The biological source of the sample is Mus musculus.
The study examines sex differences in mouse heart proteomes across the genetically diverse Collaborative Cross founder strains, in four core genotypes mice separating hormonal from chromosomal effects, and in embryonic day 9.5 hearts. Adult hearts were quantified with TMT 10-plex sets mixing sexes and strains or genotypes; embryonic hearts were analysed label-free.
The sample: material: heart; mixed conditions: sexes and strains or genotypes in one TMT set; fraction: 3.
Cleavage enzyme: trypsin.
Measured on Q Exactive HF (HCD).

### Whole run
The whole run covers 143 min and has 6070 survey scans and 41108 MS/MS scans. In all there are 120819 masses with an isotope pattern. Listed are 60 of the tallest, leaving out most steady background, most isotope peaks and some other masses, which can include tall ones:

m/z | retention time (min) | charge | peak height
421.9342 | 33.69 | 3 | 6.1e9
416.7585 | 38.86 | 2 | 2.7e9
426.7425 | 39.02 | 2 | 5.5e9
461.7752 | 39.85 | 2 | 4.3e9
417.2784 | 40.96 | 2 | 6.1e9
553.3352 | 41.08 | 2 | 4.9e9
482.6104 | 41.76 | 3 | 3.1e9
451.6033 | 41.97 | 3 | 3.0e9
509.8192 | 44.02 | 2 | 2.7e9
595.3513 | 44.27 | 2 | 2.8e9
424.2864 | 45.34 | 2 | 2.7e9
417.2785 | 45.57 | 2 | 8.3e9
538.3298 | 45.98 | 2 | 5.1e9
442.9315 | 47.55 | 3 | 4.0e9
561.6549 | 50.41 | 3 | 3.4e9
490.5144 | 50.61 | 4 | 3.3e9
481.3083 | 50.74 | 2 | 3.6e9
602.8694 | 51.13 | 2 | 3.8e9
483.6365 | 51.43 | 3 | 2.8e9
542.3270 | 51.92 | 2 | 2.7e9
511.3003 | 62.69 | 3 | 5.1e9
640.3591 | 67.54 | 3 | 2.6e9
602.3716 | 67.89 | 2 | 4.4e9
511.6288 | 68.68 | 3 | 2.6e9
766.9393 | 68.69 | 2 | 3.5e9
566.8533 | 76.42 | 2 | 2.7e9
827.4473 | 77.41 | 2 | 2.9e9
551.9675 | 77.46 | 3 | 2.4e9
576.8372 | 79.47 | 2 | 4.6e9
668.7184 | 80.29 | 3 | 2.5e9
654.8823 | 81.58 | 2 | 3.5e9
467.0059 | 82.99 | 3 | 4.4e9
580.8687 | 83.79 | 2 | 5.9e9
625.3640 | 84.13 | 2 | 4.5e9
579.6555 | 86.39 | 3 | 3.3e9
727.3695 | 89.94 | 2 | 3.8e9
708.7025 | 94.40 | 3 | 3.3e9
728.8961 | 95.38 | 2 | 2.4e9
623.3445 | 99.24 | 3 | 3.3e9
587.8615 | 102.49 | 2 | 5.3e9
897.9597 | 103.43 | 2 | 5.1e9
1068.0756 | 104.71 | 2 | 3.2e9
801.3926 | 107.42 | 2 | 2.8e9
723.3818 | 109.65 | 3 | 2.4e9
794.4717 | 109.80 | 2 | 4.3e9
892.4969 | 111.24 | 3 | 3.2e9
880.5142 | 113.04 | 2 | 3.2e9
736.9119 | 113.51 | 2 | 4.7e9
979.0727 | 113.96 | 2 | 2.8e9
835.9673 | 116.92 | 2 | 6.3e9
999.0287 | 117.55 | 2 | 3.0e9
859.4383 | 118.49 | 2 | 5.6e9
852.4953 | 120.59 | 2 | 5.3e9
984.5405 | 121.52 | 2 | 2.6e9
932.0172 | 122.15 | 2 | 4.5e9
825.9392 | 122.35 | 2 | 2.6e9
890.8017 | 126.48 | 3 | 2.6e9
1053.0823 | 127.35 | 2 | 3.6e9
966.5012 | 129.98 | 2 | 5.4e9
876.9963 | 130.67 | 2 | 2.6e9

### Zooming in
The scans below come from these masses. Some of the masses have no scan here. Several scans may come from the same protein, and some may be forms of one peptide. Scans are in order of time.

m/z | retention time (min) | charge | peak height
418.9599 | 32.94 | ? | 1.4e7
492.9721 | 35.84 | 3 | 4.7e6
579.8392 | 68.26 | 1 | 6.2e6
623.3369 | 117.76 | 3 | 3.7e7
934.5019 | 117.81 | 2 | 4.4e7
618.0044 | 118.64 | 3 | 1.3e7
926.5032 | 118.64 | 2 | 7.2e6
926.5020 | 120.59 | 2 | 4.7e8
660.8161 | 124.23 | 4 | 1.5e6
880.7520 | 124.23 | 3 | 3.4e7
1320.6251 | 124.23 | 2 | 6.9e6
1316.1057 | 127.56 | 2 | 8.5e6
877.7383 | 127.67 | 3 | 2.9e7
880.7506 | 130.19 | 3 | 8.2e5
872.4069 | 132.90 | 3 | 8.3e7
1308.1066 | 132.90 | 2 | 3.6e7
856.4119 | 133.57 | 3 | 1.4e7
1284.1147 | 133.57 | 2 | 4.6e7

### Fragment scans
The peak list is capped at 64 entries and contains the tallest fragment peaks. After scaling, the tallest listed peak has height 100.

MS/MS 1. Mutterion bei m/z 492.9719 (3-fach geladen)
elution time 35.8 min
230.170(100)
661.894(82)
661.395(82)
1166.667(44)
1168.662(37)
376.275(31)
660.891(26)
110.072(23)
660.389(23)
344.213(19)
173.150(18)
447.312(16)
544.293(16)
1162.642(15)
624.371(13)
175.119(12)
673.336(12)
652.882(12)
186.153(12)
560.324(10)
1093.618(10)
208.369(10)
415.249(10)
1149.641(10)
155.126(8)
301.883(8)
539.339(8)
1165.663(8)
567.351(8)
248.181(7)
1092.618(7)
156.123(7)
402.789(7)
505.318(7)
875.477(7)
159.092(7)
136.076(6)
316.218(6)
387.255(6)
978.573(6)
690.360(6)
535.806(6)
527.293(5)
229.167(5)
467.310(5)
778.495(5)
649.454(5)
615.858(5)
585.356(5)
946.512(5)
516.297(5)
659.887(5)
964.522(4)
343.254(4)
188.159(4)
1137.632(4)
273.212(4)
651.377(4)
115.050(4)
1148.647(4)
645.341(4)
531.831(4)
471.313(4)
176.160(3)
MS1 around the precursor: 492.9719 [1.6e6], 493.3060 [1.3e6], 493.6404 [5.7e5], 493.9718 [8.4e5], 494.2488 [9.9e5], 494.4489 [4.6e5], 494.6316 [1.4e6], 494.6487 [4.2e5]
Sequences that fit:
1. [TMT6plex]-NAEEK[TMT6plex]AK[TMT6plex] (firm, 99%)
From: Myosin-6 (Myh6, Q02566) (or a close relative)
Peak assignments:
intact tag	230.17
a1	316.22
b1	344.21
y1	376.28
a2	387.26
y3 2+	402.79
b2	415.25
y2	447.31
y4 2+	467.31
a3	516.30
y5 2+	531.83
b3	544.29
y6 2+	567.35
a4	645.34
b4	673.34

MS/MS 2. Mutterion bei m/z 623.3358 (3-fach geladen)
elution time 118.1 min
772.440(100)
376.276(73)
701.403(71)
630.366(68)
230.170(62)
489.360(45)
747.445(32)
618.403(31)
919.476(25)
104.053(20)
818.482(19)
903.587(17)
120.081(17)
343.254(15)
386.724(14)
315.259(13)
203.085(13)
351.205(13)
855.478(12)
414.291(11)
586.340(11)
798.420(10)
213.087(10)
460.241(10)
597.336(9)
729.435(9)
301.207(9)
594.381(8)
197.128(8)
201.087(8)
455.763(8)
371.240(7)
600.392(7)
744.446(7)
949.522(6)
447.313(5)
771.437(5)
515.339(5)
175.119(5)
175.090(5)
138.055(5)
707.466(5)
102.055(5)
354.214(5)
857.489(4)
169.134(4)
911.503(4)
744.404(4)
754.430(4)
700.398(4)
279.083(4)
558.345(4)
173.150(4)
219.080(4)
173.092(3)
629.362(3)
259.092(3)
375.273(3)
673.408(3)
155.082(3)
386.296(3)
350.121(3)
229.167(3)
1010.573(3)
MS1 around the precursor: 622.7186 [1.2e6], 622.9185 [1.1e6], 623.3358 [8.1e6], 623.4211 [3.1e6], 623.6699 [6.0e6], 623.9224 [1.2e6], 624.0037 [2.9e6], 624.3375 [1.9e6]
Sequences that fit:
1. [TMT6plex]-AITDAAM[Oxidation]MAEELK[TMT6plex] (firm, 99%)
From: Myosin-6 (Myh6, Q02566) (or a close relative)
Peak assignments:
E immonium	102.06
M immonium	104.05
internal AE-CO	173.09
internal MA-CO	175.09
internal AE	201.09
internal MA	203.09
internal AM[Oxidation]	219.08
intact tag	230.17
internal EE	259.09
internal M[Oxidation]M	279.08
b1	301.21
internal AM[Oxidation]M	350.12
y1	376.28
a2	386.30
b2	414.29
y2	489.36
b3	515.34
y3-H2O	600.39
y3	618.40
b4	630.37
a5	673.41
b5	701.40
y4-H2O	729.44
a6	744.45
y4	747.45
b6-H2O	754.43
b6	772.44
y5	818.48
b7-CH4SO	855.48
b7	919.48
y6	949.52

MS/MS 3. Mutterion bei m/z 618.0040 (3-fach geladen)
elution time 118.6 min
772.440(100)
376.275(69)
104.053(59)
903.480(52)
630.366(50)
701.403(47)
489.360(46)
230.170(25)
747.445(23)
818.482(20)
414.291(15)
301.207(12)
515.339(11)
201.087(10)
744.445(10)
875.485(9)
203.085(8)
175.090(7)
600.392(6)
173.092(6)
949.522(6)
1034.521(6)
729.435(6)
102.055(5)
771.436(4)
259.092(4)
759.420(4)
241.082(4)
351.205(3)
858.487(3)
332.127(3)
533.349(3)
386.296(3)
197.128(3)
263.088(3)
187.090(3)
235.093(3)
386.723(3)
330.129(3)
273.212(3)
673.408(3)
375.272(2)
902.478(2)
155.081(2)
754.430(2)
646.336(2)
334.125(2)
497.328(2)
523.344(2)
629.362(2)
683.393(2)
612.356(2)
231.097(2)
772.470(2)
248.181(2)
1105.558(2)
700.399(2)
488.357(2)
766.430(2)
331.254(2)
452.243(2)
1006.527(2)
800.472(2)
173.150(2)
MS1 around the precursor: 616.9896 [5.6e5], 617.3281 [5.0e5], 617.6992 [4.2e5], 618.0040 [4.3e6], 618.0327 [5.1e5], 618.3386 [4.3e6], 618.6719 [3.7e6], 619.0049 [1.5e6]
Compared with scan 2, the neutral mass is about 16.00 Da lighter. The peaks in common include scan 2's b4, b5, b6, y1, y2, y4, y5 and y6. Moved by the same mass: scan 2's b7 to 903.48.
Sequences that fit:
1. [TMT6plex]-AITDAAMMAEELK[TMT6plex] (firm, 99%)
From: Myosin-6 (Myh6, Q02566) (or a close relative)
Peak assignments:
E immonium	102.06
M immonium	104.05
internal AE-CO	173.09
internal AM-CO	175.09
internal AE	201.09
internal AM	203.09
intact tag	230.17
internal EE-CO	231.10
internal MM-CO	235.09
internal EE-H2O	241.08
internal EE	259.09
internal MM	263.09
a1	273.21
b1	301.21
internal AEE	330.13
internal MAE	332.13
internal AMM	334.13
y1	376.28
a2	386.30
b2	414.29
y2	489.36
b3-H2O	497.33
b3	515.34
y3-H2O	600.39
b4-H2O	612.36
b4	630.37
a5	673.41
b5-H2O	683.39
b5	701.40
y4-H2O	729.44
a6	744.45
y4	747.45
b6-H2O	754.43
b6	772.44
y5-H2O	800.47
y5	818.48
a7	875.49
b7	903.48
y6	949.52
a8	1006.53
b8	1034.52
b9	1105.56

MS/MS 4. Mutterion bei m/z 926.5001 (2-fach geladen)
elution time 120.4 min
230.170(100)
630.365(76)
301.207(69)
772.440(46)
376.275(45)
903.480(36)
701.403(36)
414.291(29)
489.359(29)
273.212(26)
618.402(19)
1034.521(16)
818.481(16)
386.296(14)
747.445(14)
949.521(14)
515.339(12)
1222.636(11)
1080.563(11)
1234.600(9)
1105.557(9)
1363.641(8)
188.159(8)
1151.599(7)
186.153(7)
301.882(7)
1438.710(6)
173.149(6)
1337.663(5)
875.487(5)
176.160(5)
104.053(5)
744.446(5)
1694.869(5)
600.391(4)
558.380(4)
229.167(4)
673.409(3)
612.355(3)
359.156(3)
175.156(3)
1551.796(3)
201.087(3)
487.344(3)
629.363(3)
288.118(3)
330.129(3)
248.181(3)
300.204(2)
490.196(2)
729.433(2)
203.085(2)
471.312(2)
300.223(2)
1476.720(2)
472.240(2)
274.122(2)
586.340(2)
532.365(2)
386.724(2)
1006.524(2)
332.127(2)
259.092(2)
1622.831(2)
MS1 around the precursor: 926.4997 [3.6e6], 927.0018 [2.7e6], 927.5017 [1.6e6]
The same neutral mass as scan 3, in a different charge state, but 2 min later. Shared peaks include scan 3's b7, b8, b9, y1, y2, y4, y5 and y6.
Sequences that fit:
1. [TMT6plex]-AITDAAMMAEELK[TMT6plex] (firm, 99%)
From: Myosin-6 (Myh6, Q02566) (or a close relative)
Peak assignments:
M immonium	104.05
internal AE	201.09
internal AM	203.09
intact tag	230.17
internal EE	259.09
a1	273.21
internal AAM	274.12
internal TDA	288.12
b1	301.21
internal AEE	330.13
internal MAE	332.13
internal TDAA	359.16
y1	376.28
a2	386.30
b2	414.29
a3	487.34
y2	489.36
b3	515.34
y3-H2O	600.39
b4-H2O	612.36
y3	618.40
b4	630.37
a5	673.41
b5	701.40
y4-H2O	729.43
a6	744.45
y4	747.45
b6	772.44
y5	818.48
a7	875.49
b7	903.48
y6	949.52
a8	1006.52
b8	1034.52
y7	1080.56
b9	1105.56
y8	1151.60
y9	1222.64
b10	1234.60
y10	1337.66
b11	1363.64
y11	1438.71
b12	1476.72
y12	1551.80

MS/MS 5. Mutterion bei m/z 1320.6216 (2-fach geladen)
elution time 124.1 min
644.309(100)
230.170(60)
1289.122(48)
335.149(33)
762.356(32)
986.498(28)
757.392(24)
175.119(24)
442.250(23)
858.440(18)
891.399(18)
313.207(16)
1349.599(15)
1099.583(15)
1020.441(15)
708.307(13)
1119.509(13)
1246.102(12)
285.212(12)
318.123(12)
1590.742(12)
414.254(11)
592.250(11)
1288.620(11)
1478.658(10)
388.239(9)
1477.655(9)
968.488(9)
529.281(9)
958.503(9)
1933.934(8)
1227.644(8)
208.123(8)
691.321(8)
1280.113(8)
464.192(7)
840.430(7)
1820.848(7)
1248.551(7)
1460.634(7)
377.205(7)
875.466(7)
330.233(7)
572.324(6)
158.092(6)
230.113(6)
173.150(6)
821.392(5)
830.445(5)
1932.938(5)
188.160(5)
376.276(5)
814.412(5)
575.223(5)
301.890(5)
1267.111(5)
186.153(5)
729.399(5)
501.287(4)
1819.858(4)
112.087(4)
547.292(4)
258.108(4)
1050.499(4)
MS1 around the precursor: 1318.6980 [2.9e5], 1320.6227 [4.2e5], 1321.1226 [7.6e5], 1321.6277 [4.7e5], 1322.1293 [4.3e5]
Sequences that fit:
1. [TMT6plex]-M[Oxidation]ESDLTQLQTEVEEAVQEC[Carbamidomethyl]R (firm, 99%)
From: Myosin-6 (Myh6, Q02566)
Peak assignments:
R-NH3 immonium	112.09
y1-NH3	158.09
y1	175.12
intact tag	230.17
y2-NH3	318.12
y2	335.15
b1	377.21
b2-CH4SO	442.25
y3	464.19
b3-CH4SO	529.28
y4-NH3	575.22
y4	592.25
b4-CH4SO	644.31
y5	691.32
b4	708.31
b5-CH4SO	757.39
y6	762.36
b5	821.39
b6-CH4SO	858.44
y7	891.40
b7-CH4SO	986.50
y8	1020.44
b7	1050.50
b8-CH4SO	1099.58
y9	1119.51
b9-CH4SO	1227.64
y10	1248.55
prec-CH4SO 2+	1288.62
y11	1349.60
y12-NH3	1460.63
y12	1477.66
y12 isotope	1478.66
y13	1590.74
y15	1819.86
y15 isotope	1820.85
y16	1932.94
y16 isotope	1933.93

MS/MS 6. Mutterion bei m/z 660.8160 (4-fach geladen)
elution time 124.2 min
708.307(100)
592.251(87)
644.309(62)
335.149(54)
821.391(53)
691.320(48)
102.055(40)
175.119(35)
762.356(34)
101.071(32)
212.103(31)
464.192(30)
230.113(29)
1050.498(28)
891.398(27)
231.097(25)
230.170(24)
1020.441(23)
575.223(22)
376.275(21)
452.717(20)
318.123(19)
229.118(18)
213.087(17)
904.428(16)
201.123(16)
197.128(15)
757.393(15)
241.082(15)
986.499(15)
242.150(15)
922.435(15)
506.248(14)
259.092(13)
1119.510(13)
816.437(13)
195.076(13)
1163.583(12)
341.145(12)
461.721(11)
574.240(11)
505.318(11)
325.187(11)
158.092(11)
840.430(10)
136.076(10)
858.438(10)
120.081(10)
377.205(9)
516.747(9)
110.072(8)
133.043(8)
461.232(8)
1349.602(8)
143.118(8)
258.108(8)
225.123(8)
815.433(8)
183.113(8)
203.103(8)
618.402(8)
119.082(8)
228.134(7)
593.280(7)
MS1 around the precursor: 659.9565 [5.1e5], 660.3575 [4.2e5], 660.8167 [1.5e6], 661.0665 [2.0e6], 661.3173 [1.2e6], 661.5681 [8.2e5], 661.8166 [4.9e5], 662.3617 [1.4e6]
The same neutral mass as scan 5, at another charge and at about the same time. Shared peaks include that scan's y3, y4, y5, y6, y7, y8, y9 and y11.
Sequences that fit:
1. [TMT6plex]-M[Oxidation]ESDLTQLQTEVEEAVQEC[Carbamidomethyl]R (firm, 99%)
From: Myosin-6 (Myh6, Q02566)
Peak assignments:
Q immonium	101.07
E immonium	102.06
C(cam) immonium	133.04
y1-NH3	158.09
y1	175.12
internal DL-CO	201.12
internal TE-CO	203.10
internal TQ-H2O	212.10
internal TE-H2O	213.09
internal VQ	228.13
internal DL	229.12
internal TQ	230.11
intact tag	230.17
internal TE	231.10
internal EE-H2O	241.08
internal QL	242.15
internal QE	258.11
internal EE	259.09
y2-NH3	318.12
y2	335.15
b1	377.21
y3	464.19
b2	506.25
y4-H2O	574.24
y4-NH3	575.22
y4	592.25
b3	593.28
b4-CH4SO	644.31
y5	691.32
b4	708.31
b5-CH4SO	757.39
y6	762.36
b5	821.39
b6-CH4SO	858.44
y7	891.40
b6-H2O	904.43
b6	922.44
b7-CH4SO	986.50
y8	1020.44
b7	1050.50
y9	1119.51
b8	1163.58
y11	1349.60

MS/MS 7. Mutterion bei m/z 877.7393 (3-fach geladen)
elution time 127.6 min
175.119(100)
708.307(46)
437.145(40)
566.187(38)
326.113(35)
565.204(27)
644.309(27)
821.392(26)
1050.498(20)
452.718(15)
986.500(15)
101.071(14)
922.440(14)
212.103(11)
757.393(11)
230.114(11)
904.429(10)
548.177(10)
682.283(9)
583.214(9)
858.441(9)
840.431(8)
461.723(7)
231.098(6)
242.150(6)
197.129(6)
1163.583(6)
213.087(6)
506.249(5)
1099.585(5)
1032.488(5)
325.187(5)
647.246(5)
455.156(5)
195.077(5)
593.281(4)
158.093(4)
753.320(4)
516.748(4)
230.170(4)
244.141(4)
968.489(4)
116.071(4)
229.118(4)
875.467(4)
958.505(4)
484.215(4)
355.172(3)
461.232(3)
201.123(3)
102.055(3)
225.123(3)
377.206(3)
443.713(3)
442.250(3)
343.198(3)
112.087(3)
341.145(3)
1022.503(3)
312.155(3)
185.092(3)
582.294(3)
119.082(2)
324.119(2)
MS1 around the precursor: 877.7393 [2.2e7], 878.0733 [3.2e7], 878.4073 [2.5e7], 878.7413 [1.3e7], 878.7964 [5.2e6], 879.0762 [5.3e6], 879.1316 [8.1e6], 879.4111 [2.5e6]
Compared with scan 5, the neutral mass is about 9.03 Da lighter. Recurring here: scan 5's b1, b4, b5, b7 and y1. Moved by the same mass: that scan's y2 to 326.11, y3 to 455.16, y4 to 583.21, y5 to 682.28, y6 to 753.32.
Sequences that fit:
1. [TMT6plex]-M[Oxidation]ESDLTQLQTEVEEAVQEC[Trioxidation]R (good, 90%)
From: Myosin-6 (Myh6, Q02566)
Peak assignments:
Q immonium	101.07
E immonium	102.06
R-NH3 immonium	112.09
y1-NH3	158.09
y1	175.12
internal DL-CO	201.12
internal TQ-H2O	212.10
internal TE-H2O	213.09
internal DL	229.12
internal TQ	230.11
intact tag	230.17
internal TE	231.10
internal QL	242.15
internal LTQ-H2O	325.19
y2	326.11
internal LTQ	343.20
b1	377.21
y3-H2O	437.15
b2-CH4SO	442.25
y3	455.16
b2	506.25
y4-H2O	565.20
y4-NH3	566.19
y4	583.21
b3	593.28
b4-CH4SO	644.31
y5	682.28
b4	708.31
y6	753.32
b5-CH4SO	757.39
b5	821.39
b6-CH4SO	858.44
b6-H2O	904.43
b6	922.44
b7-CH4SO	986.50
a7	1022.50
b7-H2O	1032.49
b7	1050.50
b8-CH4SO	1099.59
b8	1163.58

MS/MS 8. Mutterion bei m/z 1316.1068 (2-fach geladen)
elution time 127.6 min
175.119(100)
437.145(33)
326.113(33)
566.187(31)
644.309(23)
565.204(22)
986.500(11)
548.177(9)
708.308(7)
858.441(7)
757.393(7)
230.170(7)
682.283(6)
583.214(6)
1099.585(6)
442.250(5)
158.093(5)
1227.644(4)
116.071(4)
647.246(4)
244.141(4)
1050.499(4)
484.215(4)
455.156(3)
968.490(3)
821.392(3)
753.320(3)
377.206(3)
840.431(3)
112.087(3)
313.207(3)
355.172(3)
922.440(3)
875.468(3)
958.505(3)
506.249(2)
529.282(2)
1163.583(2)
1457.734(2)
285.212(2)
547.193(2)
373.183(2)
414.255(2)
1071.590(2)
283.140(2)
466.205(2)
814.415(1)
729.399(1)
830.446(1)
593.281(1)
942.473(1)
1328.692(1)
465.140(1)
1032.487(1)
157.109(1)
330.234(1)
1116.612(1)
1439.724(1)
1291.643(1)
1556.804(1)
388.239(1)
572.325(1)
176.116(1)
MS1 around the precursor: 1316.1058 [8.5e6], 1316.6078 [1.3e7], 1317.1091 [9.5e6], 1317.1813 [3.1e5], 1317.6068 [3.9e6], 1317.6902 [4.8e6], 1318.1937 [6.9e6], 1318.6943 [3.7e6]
The same neutral mass as scan 7, in a different charge state and at about the same time. Shared peaks include scan 7's b7, b8, y1, y2, y3, y4, y5 and y6.
Sequences that fit:
1. [TMT6plex]-M[Oxidation]ESDLTQLQTEVEEAVQEC[Trioxidation]R (good, 90%)
From: Myosin-6 (Myh6, Q02566)
Peak assignments:
R-NH3 immonium	112.09
y1-H2O	157.11
y1-NH3	158.09
y1	175.12
intact tag	230.17
y2	326.11
b1	377.21
y3-H2O	437.15
b2-CH4SO	442.25
y3	455.16
b2	506.25
b3-CH4SO	529.28
y4-H2O	565.20
y4-NH3	566.19
y4	583.21
b3	593.28
b4-CH4SO	644.31
y5	682.28
b4	708.31
y6	753.32
b5-CH4SO	757.39
b5	821.39
b6-CH4SO	858.44
b6	922.44
b7-CH4SO	986.50
b7-H2O	1032.49
b7	1050.50
b8-CH4SO	1099.59
b8	1163.58
b9-CH4SO	1227.64
b9	1291.64
b10-CH4SO	1328.69
b11-CH4SO	1457.73
b12-CH4SO	1556.80

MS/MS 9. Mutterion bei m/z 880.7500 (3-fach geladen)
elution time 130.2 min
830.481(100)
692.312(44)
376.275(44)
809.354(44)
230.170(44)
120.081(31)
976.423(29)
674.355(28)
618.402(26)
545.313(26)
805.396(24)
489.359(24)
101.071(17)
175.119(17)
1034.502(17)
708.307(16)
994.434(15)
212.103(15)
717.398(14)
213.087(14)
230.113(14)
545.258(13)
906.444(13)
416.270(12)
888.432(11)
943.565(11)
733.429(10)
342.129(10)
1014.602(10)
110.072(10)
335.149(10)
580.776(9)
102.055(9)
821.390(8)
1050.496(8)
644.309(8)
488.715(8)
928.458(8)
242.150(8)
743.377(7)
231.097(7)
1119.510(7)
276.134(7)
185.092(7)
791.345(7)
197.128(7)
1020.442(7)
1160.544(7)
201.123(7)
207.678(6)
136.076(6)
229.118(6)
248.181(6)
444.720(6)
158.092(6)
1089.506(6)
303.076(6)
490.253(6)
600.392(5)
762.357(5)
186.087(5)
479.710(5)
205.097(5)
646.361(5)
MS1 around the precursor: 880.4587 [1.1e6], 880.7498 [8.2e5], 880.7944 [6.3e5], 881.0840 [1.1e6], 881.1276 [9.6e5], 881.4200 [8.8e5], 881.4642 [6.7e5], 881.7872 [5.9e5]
The same neutral mass as scan 5, at another charge, but 6 min later. Recurring here: scan 5's b4, b5, b7, y1, y2, y6, y8 and y9.
Sequences that fit:
1. [TMT6plex]-M[Oxidation]ESDLTQLQTEVEEAVQEC[Carbamidomethyl]R (good, 90%)
From: Myosin-6 (Myh6, Q02566)
Peak assignments:
Q immonium	101.07
E immonium	102.06
y1-NH3	158.09
y1	175.12
intact tag	230.17
y2	335.15
b4-CH4SO	644.31
b4	708.31
y6	762.36
b5	821.39
y8	1020.44
b7	1050.50
y9	1119.51

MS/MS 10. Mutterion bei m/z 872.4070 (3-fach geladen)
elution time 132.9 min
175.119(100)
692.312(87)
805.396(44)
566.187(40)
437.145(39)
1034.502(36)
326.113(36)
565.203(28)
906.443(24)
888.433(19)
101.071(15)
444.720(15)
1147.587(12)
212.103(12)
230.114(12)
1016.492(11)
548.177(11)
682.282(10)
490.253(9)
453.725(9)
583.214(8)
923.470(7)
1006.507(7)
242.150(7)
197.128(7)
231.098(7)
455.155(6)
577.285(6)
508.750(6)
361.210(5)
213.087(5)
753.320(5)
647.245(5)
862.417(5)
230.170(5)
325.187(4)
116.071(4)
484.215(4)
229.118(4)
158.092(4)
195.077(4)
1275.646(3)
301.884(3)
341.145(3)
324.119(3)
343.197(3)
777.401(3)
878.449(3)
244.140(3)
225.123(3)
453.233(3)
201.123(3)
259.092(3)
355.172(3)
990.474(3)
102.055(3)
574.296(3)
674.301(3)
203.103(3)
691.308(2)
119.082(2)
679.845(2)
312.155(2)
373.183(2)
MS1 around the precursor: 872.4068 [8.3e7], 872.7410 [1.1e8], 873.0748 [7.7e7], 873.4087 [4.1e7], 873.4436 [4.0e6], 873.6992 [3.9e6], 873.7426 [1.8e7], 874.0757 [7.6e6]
Against scan 7, this peptide measures about 16.00 Da lighter. Recurring here: that scan's y1, y2, y3, y4, y5 and y6. Moved by the same mass: scan 7's b1 to 361.21, b2 to 490.25, b3 to 577.29, b4 to 692.31, b5 to 805.40.
Sequences that fit:
1. [TMT6plex]-MESDLTQLQTEVEEAVQEC[Trioxidation]R (good, 90%)
From: Myosin-6 (Myh6, Q02566)
Peak assignments:
Q immonium	101.07
E immonium	102.06
y1-NH3	158.09
y1	175.12
internal DL-CO	201.12
internal TE-CO	203.10
internal TQ-H2O	212.10
internal TE-H2O	213.09
internal DL	229.12
internal TQ	230.11
intact tag	230.17
internal TE	231.10
internal QL	242.15
internal EE	259.09
internal LTQ-H2O	325.19
y2	326.11
internal LTQ	343.20
b1	361.21
y3-H2O	437.15
y3	455.16
b2	490.25
y4-H2O	565.20
y4-NH3	566.19
b3	577.29
y4	583.21
b4-H2O	674.30
y5	682.28
b4	692.31
y6	753.32
a5	777.40
b5	805.40
a6	878.45
b6-H2O	888.43
b6	906.44
a7	1006.51
b7-H2O	1016.49
b7	1034.50
b8	1147.59
b9	1275.65

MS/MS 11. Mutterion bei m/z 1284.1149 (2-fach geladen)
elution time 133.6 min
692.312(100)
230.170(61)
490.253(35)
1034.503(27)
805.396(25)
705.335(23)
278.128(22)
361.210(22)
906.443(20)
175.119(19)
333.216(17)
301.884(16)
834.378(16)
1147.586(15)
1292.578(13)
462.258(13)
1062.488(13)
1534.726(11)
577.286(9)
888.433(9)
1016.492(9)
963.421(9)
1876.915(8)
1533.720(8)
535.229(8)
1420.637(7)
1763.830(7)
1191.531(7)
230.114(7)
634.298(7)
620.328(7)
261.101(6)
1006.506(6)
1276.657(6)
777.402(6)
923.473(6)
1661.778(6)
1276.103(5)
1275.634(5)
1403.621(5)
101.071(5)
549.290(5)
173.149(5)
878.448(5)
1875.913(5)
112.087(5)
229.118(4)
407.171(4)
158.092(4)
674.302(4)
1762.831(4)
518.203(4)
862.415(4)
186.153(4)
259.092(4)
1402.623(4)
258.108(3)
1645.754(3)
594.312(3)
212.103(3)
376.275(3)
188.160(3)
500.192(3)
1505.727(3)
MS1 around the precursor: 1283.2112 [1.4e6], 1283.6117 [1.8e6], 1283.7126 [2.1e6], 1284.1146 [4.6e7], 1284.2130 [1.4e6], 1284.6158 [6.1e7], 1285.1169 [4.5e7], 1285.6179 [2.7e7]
Against scan 10, this peptide measures about 47.98 Da lighter. The peaks in common include that scan's b3, b4, b5, b6, b7, b8, b9 and y1. Moved by the same mass: scan 10's y2 to 278.13, y3 to 407.17, y4 to 535.23, y5 to 634.30, y6 to 705.34.
Sequences that fit:
1. [TMT6plex]-MESDLTQLQTEVEEAVQECR (firm, 99%)
From: Myosin-6 (Myh6, Q02566)
Peak assignments:
Q immonium	101.07
R-NH3 immonium	112.09
y1-NH3	158.09
y1	175.12
internal TQ-H2O	212.10
internal DL	229.12
internal TQ	230.11
intact tag	230.17
internal QE	258.11
internal EE	259.09
y2-NH3	261.10
y2	278.13
a1	333.22
b1	361.21
y3	407.17
a2	462.26
b2	490.25
y4-NH3	518.20
y4	535.23
a3	549.29
b3	577.29
y5	634.30
b4-H2O	674.30
b4	692.31
y6	705.34
a5	777.40
b5	805.40
y7	834.38
a6	878.45
b6-H2O	888.43
b6	906.44
y8	963.42
a7	1006.51
b7-H2O	1016.49
b7	1034.50
y9	1062.49
b8	1147.59
y10	1191.53
b9	1275.63
y11	1292.58
y12-H2O	1402.62
y12-NH3	1403.62
y12	1420.64
b11	1505.73
y13	1533.72
y13 isotope	1534.73
y14	1661.78
y15	1762.83
y15 isotope	1763.83
y16	1875.91
y16 isotope	1876.92

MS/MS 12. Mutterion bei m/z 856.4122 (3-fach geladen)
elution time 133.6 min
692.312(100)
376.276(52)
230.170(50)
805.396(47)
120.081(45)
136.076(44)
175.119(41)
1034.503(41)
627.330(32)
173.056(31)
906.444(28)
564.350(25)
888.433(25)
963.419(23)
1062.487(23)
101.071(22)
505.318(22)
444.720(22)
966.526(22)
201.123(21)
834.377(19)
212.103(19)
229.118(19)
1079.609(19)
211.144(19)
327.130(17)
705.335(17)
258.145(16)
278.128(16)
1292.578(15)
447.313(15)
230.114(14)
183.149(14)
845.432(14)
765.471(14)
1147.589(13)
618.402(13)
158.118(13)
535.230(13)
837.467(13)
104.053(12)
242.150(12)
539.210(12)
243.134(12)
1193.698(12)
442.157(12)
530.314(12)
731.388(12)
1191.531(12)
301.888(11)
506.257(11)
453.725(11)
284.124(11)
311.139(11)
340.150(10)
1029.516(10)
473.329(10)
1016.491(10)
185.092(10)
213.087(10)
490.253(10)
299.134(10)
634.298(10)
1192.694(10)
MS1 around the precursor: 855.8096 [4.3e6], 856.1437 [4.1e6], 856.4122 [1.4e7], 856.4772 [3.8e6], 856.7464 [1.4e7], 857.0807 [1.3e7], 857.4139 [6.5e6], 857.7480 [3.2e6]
The same neutral mass as scan 11, in a different charge state and at about the same time. The peaks in common include that scan's y4, y5, y6, y7, y8, y9, y10 and y11.
Sequences that fit:
1. [TMT6plex]-MESDLTQLQTEVEEAVQECR (firm, 99%)
From: Myosin-6 (Myh6, Q02566)
Peak assignments:
Q immonium	101.07
M immonium	104.05
y1	175.12
intact tag	230.17
y2	278.13
b2	490.25
y4	535.23
y5	634.30
b4	692.31
y6	705.34
b5	805.40
y7	834.38
b6-H2O	888.43
b6	906.44
y8	963.42
b7-H2O	1016.49
b7	1034.50
y9	1062.49
b8	1147.59
y10	1191.53
y11	1292.58

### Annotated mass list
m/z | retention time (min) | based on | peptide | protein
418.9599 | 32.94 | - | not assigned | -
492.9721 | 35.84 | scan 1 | [TMT6plex]-NAEEK[TMT6plex]AK[TMT6plex] | Myh6 (or a close relative)
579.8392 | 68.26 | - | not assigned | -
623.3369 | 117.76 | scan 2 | [TMT6plex]-AITDAAM[Oxidation]MAEELK[TMT6plex] | Myh6 (or a close relative)
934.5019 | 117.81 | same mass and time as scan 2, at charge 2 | [TMT6plex]-AITDAAM[Oxidation]MAEELK[TMT6plex] | Myh6 (or a close relative)
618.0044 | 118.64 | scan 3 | [TMT6plex]-AITDAAMMAEELK[TMT6plex] | Myh6 (or a close relative)
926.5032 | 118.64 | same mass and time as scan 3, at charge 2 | [TMT6plex]-AITDAAMMAEELK[TMT6plex] | Myh6 (or a close relative)
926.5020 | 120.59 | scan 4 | [TMT6plex]-AITDAAMMAEELK[TMT6plex] | Myh6 (or a close relative)
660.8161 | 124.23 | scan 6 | [TMT6plex]-M[Oxidation]ESDLTQLQTEVEEAVQEC[Carbamidomethyl]R | Myh6
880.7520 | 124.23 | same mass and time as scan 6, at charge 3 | [TMT6plex]-M[Oxidation]ESDLTQLQTEVEEAVQEC[Carbamidomethyl]R | Myh6
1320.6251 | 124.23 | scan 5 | [TMT6plex]-M[Oxidation]ESDLTQLQTEVEEAVQEC[Carbamidomethyl]R | Myh6
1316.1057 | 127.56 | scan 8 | [TMT6plex]-M[Oxidation]ESDLTQLQTEVEEAVQEC[Trioxidation]R | Myh6
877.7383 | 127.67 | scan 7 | [TMT6plex]-M[Oxidation]ESDLTQLQTEVEEAVQEC[Trioxidation]R | Myh6
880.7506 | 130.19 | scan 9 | [TMT6plex]-M[Oxidation]ESDLTQLQTEVEEAVQEC[Carbamidomethyl]R | Myh6
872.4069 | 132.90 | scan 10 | [TMT6plex]-MESDLTQLQTEVEEAVQEC[Trioxidation]R | Myh6
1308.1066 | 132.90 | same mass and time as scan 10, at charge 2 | [TMT6plex]-MESDLTQLQTEVEEAVQEC[Trioxidation]R | Myh6
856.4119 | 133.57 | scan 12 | [TMT6plex]-MESDLTQLQTEVEEAVQECR | Myh6
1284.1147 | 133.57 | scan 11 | [TMT6plex]-MESDLTQLQTEVEEAVQECR | Myh6

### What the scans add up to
- Scans 1, 2, 3, 4, 5, 6, 7, 8, 9, 10, 11 and 12: 3 peptides of Myosin-6 (Myh6, Q02566). These scans cover residues 1732-1758 and 1760-1772 of its 1938 residues. 2 of the peptides could also come from a close relative.